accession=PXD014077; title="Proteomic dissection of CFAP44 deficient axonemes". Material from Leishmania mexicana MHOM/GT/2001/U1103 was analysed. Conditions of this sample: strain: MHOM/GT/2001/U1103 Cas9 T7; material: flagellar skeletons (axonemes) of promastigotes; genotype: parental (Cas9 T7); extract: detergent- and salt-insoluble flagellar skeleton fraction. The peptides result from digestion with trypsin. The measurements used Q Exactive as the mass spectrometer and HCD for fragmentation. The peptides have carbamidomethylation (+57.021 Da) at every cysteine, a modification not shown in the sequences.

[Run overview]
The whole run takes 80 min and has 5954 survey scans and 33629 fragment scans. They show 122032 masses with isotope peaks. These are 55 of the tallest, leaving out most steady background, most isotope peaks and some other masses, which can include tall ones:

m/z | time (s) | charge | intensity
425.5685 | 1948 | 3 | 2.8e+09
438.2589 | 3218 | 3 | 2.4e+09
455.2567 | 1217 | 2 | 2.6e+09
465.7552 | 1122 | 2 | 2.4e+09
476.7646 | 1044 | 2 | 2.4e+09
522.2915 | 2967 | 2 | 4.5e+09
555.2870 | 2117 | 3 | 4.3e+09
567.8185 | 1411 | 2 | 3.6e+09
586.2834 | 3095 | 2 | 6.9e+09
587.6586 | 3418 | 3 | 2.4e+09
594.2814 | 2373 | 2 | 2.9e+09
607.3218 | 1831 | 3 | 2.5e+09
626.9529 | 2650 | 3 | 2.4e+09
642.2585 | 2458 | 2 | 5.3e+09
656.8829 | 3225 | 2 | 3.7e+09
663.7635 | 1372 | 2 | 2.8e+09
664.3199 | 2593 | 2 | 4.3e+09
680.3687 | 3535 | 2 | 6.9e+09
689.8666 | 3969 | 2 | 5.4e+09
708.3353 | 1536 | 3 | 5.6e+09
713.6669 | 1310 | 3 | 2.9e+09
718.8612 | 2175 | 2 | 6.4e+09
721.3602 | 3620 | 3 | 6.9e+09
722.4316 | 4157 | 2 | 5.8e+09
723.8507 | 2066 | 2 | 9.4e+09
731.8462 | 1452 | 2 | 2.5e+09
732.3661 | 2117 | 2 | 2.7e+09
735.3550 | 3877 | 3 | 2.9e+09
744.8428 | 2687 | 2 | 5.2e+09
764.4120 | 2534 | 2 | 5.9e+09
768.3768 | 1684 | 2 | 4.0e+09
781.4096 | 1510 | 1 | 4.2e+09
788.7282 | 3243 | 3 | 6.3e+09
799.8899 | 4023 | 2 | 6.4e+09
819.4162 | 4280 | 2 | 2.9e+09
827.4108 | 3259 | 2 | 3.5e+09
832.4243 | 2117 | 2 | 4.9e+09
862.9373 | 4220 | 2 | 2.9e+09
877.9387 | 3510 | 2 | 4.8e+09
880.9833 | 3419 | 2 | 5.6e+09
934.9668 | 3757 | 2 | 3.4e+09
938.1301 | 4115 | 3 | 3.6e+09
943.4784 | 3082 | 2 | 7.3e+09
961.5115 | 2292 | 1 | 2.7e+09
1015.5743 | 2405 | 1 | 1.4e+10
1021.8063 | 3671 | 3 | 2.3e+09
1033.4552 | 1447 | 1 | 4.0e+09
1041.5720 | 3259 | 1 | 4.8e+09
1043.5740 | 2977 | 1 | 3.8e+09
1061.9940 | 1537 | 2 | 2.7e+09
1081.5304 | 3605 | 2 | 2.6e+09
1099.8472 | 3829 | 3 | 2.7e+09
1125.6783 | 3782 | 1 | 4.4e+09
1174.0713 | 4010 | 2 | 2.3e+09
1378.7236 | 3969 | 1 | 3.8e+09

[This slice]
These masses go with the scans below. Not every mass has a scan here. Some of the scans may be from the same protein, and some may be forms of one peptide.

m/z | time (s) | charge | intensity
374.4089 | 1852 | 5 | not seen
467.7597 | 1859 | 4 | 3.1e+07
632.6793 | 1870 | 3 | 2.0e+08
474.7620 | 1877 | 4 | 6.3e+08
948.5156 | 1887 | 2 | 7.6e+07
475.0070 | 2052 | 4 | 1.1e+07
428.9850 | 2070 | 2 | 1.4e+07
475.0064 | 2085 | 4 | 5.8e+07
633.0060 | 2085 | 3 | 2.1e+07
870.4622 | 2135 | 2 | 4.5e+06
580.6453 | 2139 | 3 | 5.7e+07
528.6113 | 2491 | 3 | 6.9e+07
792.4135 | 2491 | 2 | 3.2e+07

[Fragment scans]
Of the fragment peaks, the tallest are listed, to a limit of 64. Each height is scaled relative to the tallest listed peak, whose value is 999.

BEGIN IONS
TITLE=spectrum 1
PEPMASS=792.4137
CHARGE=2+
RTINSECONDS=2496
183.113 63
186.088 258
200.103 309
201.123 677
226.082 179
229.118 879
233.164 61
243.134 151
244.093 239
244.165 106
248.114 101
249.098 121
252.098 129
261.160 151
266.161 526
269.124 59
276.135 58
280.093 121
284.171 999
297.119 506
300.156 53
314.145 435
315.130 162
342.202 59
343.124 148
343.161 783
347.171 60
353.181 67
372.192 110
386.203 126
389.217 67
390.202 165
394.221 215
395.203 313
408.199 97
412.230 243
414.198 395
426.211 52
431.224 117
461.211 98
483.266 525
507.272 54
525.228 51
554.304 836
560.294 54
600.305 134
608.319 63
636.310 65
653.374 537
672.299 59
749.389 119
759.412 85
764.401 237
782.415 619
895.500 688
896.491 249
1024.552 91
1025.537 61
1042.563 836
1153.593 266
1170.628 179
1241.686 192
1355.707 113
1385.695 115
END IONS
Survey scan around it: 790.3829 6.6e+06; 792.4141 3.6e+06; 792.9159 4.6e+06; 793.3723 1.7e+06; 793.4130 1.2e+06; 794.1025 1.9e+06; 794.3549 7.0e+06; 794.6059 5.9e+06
Proposed peptide: VENAQFLEVAAQHK (confidence 0.99)
From: Paraflagellar rod protein 1D (LMXM_08_29_1760, E9ALP7)
Ion assignments: 284.171 -> y2; 229.118 -> b2; 1042.563 -> y9; 554.304 -> y5; 343.161 -> b3; 895.500 -> y8; 201.123 -> a2; 782.415 -> y7; 653.374 -> y6; 266.161 -> y2-H2O; 483.266 -> y4; 297.119 -> internal ENA-H2O; 314.145 -> internal NAQ; 414.198 -> b4; 395.203 -> y3-NH3; 200.103 -> internal AQ; 1153.593 -> y10-NH3; 186.088 -> internal NA; 412.230 -> y3; 244.093 -> internal EN; 764.401 -> y7-H2O; 394.221 -> y3-H2O; 226.082 -> internal EN-H2O; 1170.628 -> y10; 390.202 -> internal FLE; 315.130 -> internal ENA; 261.160 -> internal FL; 243.134 -> internal LE; 386.203 -> a4; 1355.707 -> y12; 372.192 -> internal FLE-H2O; 461.211 -> internal NAQF; 408.199 -> internal AAQH; 1024.552 -> y9-H2O; 389.217 -> internal QFL; 1025.537 -> y9-NH3; 233.164 -> internal FL-CO; 347.171 -> internal AQF; 672.299 -> b6-NH3; 342.202 -> internal LEV; 276.135 -> internal QF; 300.156 -> internal EVA; 525.228 -> b5-NH3

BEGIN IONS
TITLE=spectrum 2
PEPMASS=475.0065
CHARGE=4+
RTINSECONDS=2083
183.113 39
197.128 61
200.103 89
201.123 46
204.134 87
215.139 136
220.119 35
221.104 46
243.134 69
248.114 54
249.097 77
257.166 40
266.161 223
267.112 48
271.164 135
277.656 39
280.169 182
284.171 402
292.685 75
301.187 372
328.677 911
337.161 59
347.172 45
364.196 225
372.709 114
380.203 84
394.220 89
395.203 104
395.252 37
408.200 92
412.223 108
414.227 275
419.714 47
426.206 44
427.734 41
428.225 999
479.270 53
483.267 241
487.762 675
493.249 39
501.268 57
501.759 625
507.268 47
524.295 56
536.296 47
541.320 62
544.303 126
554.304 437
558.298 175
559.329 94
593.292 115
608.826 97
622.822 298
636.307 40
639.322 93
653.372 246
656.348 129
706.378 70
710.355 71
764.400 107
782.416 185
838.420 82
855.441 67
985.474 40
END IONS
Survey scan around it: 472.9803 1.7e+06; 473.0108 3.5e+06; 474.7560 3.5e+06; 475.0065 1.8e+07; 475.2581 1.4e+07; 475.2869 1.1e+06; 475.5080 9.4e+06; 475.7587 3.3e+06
Compared with scan 1, this peptide measures about 313.18 Da heavier. The peaks in common include that scan's y2, y4, y5, y6 and y7. Shifted by that mass: that scan's b3 to 656.348 (b5 here).
Proposed peptide: RRVEN(+0.98)AQFLEVAAQHK (confidence 0.99)
From: Paraflagellar rod protein 1D (LMXM_08_29_1760, E9ALP7)
Ion assignments: 428.225 -> b7^2+; 328.677 -> b5^2+; 501.759 -> b8^2+; 554.304 -> y5; 284.171 -> y2; 622.822 -> b10^2+; 653.372 -> y6; 483.267 -> y4; 364.196 -> b6^2+; 266.161 -> y2-H2O; 782.416 -> y7; 558.298 -> b9^2+; 271.164 -> b4^2+; 656.348 -> b5; 764.400 -> y7-H2O; 395.203 -> y3-NH3; 639.322 -> b5-NH3; 408.200 -> internal AAQH; 200.103 -> internal AQ; 394.220 -> y3-H2O; 838.420 -> b7-NH3; 710.355 -> b6-NH3; 243.134 -> b6^3+; 855.441 -> b7; 541.320 -> b4; 337.161 -> internal AQH; 524.295 -> b4-NH3; 419.714 -> b7-NH3^2+; 347.172 -> internal AQF; 493.249 -> b8-NH3^2+; 277.656 -> y5^2+; 395.252 -> b3-NH3

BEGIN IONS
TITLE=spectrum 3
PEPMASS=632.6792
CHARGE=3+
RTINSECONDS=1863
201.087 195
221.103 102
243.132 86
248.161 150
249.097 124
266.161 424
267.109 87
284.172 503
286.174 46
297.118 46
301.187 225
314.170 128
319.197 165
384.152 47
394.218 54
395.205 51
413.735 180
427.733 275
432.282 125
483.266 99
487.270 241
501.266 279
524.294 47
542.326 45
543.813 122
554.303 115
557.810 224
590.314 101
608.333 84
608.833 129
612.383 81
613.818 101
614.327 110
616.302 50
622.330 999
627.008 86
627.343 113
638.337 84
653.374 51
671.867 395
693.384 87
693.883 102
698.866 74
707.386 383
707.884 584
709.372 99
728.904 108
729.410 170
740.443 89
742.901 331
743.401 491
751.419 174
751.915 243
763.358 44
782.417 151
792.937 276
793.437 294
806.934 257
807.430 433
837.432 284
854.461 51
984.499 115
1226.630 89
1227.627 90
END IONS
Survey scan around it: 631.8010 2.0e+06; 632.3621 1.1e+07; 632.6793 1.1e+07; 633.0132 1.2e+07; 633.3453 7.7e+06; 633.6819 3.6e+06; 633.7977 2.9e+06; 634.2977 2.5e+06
Compared with scan 2, the neutral mass is about 0.98 Da lighter. Recurring here: that scan's y2, y4, y5, y6 and y7. Moved by the same mass, divided by the ion's charge: scan 2's b7 to 854.461, b7^2+ to 427.733, b8^2+ to 501.266, b9^2+ to 557.810, b10^2+ to 622.330.
Proposed peptide: RRVENAQFLEVAAQHK (confidence 0.99)
From: Paraflagellar rod protein 1D (LMXM_08_29_1760, E9ALP7)
Ion assignments: 622.330 -> b10^2+; 707.884 -> b12^2+ iso1; 284.172 -> y2; 743.401 -> b13^2+ iso1; 807.430 -> b14^2+ iso1; 266.161 -> y2-H2O; 671.867 -> b11^2+; 707.386 -> b12^2+; 742.901 -> b13^2+; 837.432 -> b7-NH3; 501.266 -> b8^2+; 427.733 -> b7^2+; 806.934 -> b14^2+; 557.810 -> b9^2+; 782.417 -> y7; 984.499 -> b8-NH3; 554.303 -> y5; 627.343 -> prec-NH3^3+ iso1; 613.818 -> b10-NH3^2+; 709.372 -> b6-NH3; 483.266 -> y4; 1227.627 -> b10-NH3 iso1; 1226.630 -> b10-NH3; 243.132 -> internal LE; 627.008 -> prec-NH3^3+; 638.337 -> b5-NH3; 698.866 -> b12-NH3^2+; 394.218 -> y3-H2O; 854.461 -> b7; 653.374 -> y6; 395.205 -> y3-NH3; 524.294 -> b4-NH3

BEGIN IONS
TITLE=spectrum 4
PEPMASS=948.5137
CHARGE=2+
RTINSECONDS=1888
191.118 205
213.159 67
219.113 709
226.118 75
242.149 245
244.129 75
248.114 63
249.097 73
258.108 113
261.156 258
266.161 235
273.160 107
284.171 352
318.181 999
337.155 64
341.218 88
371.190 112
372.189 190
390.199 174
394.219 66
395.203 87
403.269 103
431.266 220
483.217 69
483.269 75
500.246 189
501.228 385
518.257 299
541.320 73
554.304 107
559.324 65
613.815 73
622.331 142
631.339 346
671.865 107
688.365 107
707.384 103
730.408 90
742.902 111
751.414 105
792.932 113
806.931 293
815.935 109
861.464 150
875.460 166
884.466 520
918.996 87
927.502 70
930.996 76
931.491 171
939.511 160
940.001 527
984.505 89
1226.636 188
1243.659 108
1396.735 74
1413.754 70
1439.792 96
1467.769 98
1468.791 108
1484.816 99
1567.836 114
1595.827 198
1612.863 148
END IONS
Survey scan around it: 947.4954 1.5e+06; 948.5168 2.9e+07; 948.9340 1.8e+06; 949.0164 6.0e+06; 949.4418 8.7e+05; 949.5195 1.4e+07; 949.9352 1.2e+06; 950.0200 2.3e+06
The same neutral mass as scan 3, at another charge and at about the same time. The peaks in common include scan 3's b10^2+, b11^2+, b12^2+, b13^2+, b14^2+, y2, y4 and y5.
Proposed peptide: RRVENAQFLEVAAQHK (confidence 0.90)
From: Paraflagellar rod protein 1D (LMXM_08_29_1760, E9ALP7)
Ion assignments: 940.001 -> prec-NH3^2+; 284.171 -> y2; 518.257 -> internal QFLE; 806.931 -> b14^2+; 242.149 -> internal VAA; 266.161 -> y2-H2O; 1595.827 -> b14-NH3; 1226.636 -> b10-NH3; 875.460 -> b15^2+; 939.511 -> prec-H2O^2+; 861.464 -> y15-H2O^2+; 1612.863 -> b14; 622.331 -> b10^2+; 371.190 -> internal EVAA; 742.902 -> b13^2+; 1243.659 -> b10; 554.304 -> y5; 671.865 -> b11^2+; 707.384 -> b12^2+; 1467.769 -> b13-NH3; 984.505 -> b8-NH3; 395.203 -> y3-NH3; 483.269 -> y4; 1396.735 -> b12-NH3; 541.320 -> b4; 613.815 -> b10-NH3^2+; 1413.754 -> b12; 394.219 -> y3-H2O

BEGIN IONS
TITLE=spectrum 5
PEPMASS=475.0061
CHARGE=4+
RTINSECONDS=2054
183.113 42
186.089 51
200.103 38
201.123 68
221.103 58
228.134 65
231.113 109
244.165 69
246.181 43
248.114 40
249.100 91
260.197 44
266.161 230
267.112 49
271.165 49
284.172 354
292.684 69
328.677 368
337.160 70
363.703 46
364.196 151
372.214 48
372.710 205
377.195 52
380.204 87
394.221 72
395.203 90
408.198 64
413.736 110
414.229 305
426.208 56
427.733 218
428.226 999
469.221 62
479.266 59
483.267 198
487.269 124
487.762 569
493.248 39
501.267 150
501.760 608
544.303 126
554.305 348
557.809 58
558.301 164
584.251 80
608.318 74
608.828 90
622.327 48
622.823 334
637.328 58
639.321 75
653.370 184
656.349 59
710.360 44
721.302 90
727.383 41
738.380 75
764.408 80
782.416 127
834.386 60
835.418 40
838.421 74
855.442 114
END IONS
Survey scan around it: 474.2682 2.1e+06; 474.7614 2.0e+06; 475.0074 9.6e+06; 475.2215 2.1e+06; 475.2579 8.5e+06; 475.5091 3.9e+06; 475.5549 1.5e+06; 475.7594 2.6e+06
Same precursor as scan 2 and at about the same time. Shared peaks include scan 2's b8^2+, b9^2+, b10^2+, y2, y4, y5, y6 and y7.
Proposed peptide: RRVEN(+0.98)AQFLEVAAQHK (confidence 0.98)
From: Paraflagellar rod protein 1D (LMXM_08_29_1760, E9ALP7)
Ion assignments: 428.226 -> b7^2+; 501.760 -> b8^2+; 328.677 -> b5^2+; 284.172 -> y2; 554.305 -> y5; 622.823 -> b10^2+; 266.161 -> y2-H2O; 483.267 -> y4; 653.370 -> y6; 558.301 -> b9^2+; 364.196 -> b6^2+; 782.416 -> y7; 855.442 -> b7; 395.203 -> y3-NH3; 764.408 -> y7-H2O; 639.321 -> b5-NH3; 838.421 -> b7-NH3; 394.221 -> y3-H2O; 337.160 -> internal AQH; 408.198 -> internal AAQH; 656.349 -> b5; 271.165 -> b4^2+; 710.360 -> b6-NH3; 727.383 -> b6; 493.248 -> b8-NH3^2+; 200.103 -> internal AQ

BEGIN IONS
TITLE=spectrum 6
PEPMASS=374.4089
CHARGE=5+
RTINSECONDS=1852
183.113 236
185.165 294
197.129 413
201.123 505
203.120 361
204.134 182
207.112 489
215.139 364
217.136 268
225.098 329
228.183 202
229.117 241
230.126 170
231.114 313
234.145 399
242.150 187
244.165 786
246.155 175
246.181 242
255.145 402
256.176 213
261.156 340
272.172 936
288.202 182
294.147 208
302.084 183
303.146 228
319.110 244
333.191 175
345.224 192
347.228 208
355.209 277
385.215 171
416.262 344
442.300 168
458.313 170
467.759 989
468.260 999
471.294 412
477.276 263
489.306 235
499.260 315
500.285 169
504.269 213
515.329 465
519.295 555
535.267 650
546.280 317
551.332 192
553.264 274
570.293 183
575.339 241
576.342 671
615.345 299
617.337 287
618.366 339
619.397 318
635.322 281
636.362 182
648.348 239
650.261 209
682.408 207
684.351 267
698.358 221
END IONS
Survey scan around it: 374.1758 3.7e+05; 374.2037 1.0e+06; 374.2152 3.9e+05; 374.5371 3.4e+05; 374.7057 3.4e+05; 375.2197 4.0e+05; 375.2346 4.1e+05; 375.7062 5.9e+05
Proposed peptide: RVENAQFLEVAAQHKK (confidence 0.90)
From: Paraflagellar rod protein 1D (LMXM_08_29_1760, E9ALP7)
Ion assignments: 467.759 -> prec^4+; 535.267 -> b9-H2O^2+; 261.156 -> y7^3+; 499.260 -> b4; 553.264 -> b5-NH3; 698.358 -> b6; 256.176 -> b2; 682.408 -> y6; 228.183 -> a2; 570.293 -> b5; 333.191 -> y6-NH3^2+; 385.215 -> b3

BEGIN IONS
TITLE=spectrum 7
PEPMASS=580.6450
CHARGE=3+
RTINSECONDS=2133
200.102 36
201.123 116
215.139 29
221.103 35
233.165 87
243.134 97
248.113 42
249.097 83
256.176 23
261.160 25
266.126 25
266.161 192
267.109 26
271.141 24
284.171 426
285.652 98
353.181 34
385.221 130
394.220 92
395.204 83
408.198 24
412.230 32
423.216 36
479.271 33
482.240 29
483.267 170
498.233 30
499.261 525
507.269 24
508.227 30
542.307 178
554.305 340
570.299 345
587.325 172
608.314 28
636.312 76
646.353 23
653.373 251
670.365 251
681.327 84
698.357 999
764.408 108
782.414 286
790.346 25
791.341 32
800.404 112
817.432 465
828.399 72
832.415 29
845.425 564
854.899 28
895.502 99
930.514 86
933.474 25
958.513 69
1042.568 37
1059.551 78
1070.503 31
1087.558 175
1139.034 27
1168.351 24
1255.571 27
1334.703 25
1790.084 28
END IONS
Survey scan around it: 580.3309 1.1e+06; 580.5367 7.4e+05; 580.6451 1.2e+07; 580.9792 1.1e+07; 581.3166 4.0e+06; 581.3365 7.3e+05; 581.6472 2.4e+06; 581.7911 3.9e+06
Compared with scan 6, this peptide measures about 128.09 Da lighter. The peaks in common include scan 6's b2, b3, b4, b5 and b6. Shifted by that mass: scan 6's y6 to 554.305 (y5 here).
Proposed peptide: RVENAQFLEVAAQHK (confidence 0.99)
From: Paraflagellar rod protein 1D (LMXM_08_29_1760, E9ALP7)
Ion assignments: 698.357 -> b6; 845.425 -> b7; 499.261 -> b4; 817.432 -> a7; 284.171 -> y2; 570.299 -> b5; 554.305 -> y5; 782.414 -> y7; 653.373 -> y6; 670.365 -> a6; 266.161 -> y2-H2O; 542.307 -> a5; 1087.558 -> b9; 483.267 -> y4; 385.221 -> b3; 764.408 -> y7-H2O; 895.502 -> y8; 285.652 -> b5^2+; 243.134 -> internal LE; 394.220 -> y3-H2O; 233.165 -> internal FL-CO; 930.514 -> a8; 681.327 -> b6-NH3; 395.204 -> y3-NH3; 1059.551 -> a9; 828.399 -> b7-NH3; 958.513 -> b8; 1042.568 -> y9; 200.102 -> internal AQ; 423.216 -> b7^2+; 412.230 -> y3; 482.240 -> b4-NH3; 215.139 -> internal LE-CO; 266.126 -> internal QH; 261.160 -> internal FL; 408.198 -> internal AAQH; 271.141 -> internal AAQ; 256.176 -> b2

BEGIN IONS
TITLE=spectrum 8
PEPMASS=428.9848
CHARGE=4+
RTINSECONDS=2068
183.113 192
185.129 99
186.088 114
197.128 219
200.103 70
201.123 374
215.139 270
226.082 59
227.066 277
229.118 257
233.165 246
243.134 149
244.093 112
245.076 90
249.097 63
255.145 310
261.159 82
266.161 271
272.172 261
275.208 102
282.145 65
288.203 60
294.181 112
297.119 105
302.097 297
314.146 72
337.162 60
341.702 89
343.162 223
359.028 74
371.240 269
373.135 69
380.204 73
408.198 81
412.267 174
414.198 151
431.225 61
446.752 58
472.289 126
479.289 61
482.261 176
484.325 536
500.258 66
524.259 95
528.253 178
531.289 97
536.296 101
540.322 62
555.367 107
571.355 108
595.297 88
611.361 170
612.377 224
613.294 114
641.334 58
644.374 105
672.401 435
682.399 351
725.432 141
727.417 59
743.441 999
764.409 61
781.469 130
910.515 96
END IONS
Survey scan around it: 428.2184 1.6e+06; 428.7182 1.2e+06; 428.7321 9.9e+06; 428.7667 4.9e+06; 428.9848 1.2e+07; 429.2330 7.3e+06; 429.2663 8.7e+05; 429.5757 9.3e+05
Proposed peptide: VENAQFLEVAAQHKK selected as M+1 (confidence 0.99)
From: Paraflagellar rod protein 1D (LMXM_08_29_1760, E9ALP7)
Ion assignments: 201.123 -> a2; 682.399 -> y6; 229.118 -> b2; 343.162 -> b3; 412.267 -> y3; 611.361 -> y5; 414.198 -> b4; 781.469 -> y7; 275.208 -> y2; 910.515 -> y8; 341.702 -> y6^2+; 261.159 -> y7^3+; 408.198 -> internal AAQH; 314.146 -> internal NAQ; 540.322 -> y4; 337.162 -> internal AQH; 446.752 -> y8-H2O^2+

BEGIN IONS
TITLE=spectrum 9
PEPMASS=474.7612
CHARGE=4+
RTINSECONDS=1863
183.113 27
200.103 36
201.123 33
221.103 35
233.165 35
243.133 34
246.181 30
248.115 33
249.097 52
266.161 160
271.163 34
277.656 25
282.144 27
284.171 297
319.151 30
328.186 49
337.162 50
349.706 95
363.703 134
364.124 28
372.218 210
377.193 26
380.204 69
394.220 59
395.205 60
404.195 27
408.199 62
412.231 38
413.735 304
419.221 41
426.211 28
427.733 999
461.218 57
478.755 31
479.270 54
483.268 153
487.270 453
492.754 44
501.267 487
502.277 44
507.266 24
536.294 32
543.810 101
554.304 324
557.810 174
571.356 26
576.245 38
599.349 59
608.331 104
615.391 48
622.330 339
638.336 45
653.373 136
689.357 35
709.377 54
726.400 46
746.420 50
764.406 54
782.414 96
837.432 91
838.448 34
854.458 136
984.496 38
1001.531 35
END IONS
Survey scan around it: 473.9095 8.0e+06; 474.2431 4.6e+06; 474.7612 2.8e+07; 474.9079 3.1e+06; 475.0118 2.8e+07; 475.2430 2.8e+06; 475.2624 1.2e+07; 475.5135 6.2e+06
Same neutral mass as scan 3, in a different charge state and at about the same time. Recurring here: scan 3's b8^2+, b9^2+, b10^2+, y2, y4, y5, y6 and y7.
Proposed peptide: RRVENAQFLEVAAQHK (confidence 0.99)
From: Paraflagellar rod protein 1D (LMXM_08_29_1760, E9ALP7)
Ion assignments: 427.733 -> b7^2+; 501.267 -> b8^2+; 622.330 -> b10^2+; 554.304 -> y5; 284.171 -> y2; 557.810 -> b9^2+; 266.161 -> y2-H2O; 483.268 -> y4; 653.373 -> y6; 854.458 -> b7; 363.703 -> b6^2+; 782.414 -> y7; 837.432 -> b7-NH3; 408.199 -> internal AAQH; 395.205 -> y3-NH3; 394.220 -> y3-H2O; 709.377 -> b6-NH3; 764.406 -> y7-H2O; 337.162 -> internal AQH; 328.186 -> b5^2+; 726.400 -> b6; 638.336 -> b5-NH3; 492.754 -> b8-NH3^2+; 419.221 -> b7-NH3^2+; 412.231 -> y3; 984.496 -> b8-NH3; 200.103 -> internal AQ; 1001.531 -> b8; 243.133 -> internal LE; 271.163 -> b4^2+; 277.656 -> y5^2+

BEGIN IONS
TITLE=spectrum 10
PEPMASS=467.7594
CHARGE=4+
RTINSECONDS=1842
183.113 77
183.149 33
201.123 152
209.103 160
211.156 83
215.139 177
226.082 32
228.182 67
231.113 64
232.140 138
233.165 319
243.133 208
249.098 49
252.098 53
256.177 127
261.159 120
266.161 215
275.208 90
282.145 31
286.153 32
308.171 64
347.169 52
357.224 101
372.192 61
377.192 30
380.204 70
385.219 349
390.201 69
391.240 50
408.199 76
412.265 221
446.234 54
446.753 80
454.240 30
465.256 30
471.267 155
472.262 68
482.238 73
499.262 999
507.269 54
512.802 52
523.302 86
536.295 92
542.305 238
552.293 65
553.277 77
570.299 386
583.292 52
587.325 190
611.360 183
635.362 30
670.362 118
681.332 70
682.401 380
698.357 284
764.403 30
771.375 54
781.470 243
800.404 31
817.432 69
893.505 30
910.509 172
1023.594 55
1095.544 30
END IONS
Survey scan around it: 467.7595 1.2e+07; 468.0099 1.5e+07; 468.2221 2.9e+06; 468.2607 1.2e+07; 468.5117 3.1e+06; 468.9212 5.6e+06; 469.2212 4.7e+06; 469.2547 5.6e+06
The same neutral mass as scan 6, at another charge and at about the same time. Recurring here: scan 6's b2, b3, b4, b5, b6, y6 and y7^3+.
Proposed peptide: RVENAQFLEVAAQHKK (confidence 0.99)
From: Paraflagellar rod protein 1D (LMXM_08_29_1760, E9ALP7)
Ion assignments: 499.262 -> b4; 570.299 -> b5; 682.401 -> y6; 385.219 -> b3; 698.357 -> b6; 781.470 -> y7; 542.305 -> a5; 412.265 -> y3; 266.161 -> internal HK; 243.133 -> internal LE; 611.360 -> y5; 215.139 -> internal LE-CO; 910.509 -> y8; 471.267 -> a4; 256.177 -> b2; 261.159 -> y7^3+; 670.362 -> a6; 357.224 -> a3; 275.208 -> y2; 523.302 -> y4-NH3; 446.753 -> y8-H2O^2+; 553.277 -> b5-NH3; 408.199 -> internal AAQH; 482.238 -> b4-NH3; 681.332 -> b6-NH3; 390.201 -> internal FLE; 228.182 -> a2; 552.293 -> b5-H2O; 372.192 -> internal FLE-H2O; 1023.594 -> y9; 347.169 -> internal AQF; 391.240 -> y7^2+; 465.256 -> internal AQHK

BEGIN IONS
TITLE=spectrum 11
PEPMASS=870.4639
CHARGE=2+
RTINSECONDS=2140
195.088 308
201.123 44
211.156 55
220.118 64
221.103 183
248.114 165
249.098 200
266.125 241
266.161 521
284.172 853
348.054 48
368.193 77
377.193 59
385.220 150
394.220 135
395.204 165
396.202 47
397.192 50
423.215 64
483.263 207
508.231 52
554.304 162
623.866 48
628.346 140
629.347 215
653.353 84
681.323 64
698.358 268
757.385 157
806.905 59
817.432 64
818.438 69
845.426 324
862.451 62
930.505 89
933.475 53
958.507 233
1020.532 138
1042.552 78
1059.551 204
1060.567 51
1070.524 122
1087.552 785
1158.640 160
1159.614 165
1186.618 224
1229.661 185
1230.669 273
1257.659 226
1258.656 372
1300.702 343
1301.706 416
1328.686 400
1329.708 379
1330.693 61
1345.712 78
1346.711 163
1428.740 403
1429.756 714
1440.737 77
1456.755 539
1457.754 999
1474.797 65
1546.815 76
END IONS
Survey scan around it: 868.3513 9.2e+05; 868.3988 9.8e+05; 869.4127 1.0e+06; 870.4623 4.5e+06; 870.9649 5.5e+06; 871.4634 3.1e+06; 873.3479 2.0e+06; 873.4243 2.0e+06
Same neutral mass as scan 7, in a different charge state and at about the same time. The peaks in common include scan 7's b6, b7, b7^2+, b8, b9, y2, y4 and y5.
Proposed peptide: RVENAQFLEVAAQHK (confidence 0.99)
From: Paraflagellar rod protein 1D (LMXM_08_29_1760, E9ALP7)
Ion assignments: 284.172 -> y2; 1087.552 -> b9; 1456.755 -> b13; 266.161 -> y2-H2O; 1301.706 -> a12 iso1; 1328.686 -> b12; 1300.702 -> a12; 845.426 -> b7; 1230.669 -> a11 iso1; 698.358 -> b6; 958.507 -> b8; 1257.659 -> b11; 1186.618 -> b10; 483.263 -> y4; 1059.551 -> a9; 1229.661 -> a11; 395.204 -> y3-NH3; 554.304 -> y5; 385.220 -> b3; 394.220 -> y3-H2O; 1070.524 -> b9-NH3; 368.193 -> b3-NH3; 681.323 -> b6-NH3; 817.432 -> a7; 423.215 -> b7^2+

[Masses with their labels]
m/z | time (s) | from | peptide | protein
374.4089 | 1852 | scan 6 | RVENAQFLEVAAQHKK | Paraflagellar rod protein 1D (E9ALP7)
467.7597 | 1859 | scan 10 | RVENAQFLEVAAQHKK | Paraflagellar rod protein 1D (E9ALP7)
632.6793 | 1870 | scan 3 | RRVENAQFLEVAAQHK | Paraflagellar rod protein 1D (E9ALP7)
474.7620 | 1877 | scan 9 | RRVENAQFLEVAAQHK | Paraflagellar rod protein 1D (E9ALP7)
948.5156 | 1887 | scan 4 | RRVENAQFLEVAAQHK | Paraflagellar rod protein 1D (E9ALP7)
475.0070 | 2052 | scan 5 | RRVEN(+0.98)AQFLEVAAQHK | Paraflagellar rod protein 1D (E9ALP7)
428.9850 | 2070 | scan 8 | VENAQFLEVAAQHKK selected as M+1 | Paraflagellar rod protein 1D (E9ALP7)
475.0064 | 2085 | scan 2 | RRVEN(+0.98)AQFLEVAAQHK | Paraflagellar rod protein 1D (E9ALP7)
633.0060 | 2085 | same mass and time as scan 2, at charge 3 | RRVEN(+0.98)AQFLEVAAQHK | Paraflagellar rod protein 1D (E9ALP7)
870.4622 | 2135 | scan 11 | RVENAQFLEVAAQHK | Paraflagellar rod protein 1D (E9ALP7)
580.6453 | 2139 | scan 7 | RVENAQFLEVAAQHK | Paraflagellar rod protein 1D (E9ALP7)
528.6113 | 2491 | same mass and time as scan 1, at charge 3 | VENAQFLEVAAQHK | Paraflagellar rod protein 1D (E9ALP7)
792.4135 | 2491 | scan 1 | VENAQFLEVAAQHK | Paraflagellar rod protein 1D (E9ALP7)

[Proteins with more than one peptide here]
- Scans 1, 2, 3, 4, 5, 6, 7, 8, 9, 10 and 11: 5 peptides of Paraflagellar rod protein 1D (LMXM_08_29_1760, E9ALP7). These scans cover residues 357-373 of its 595 residues.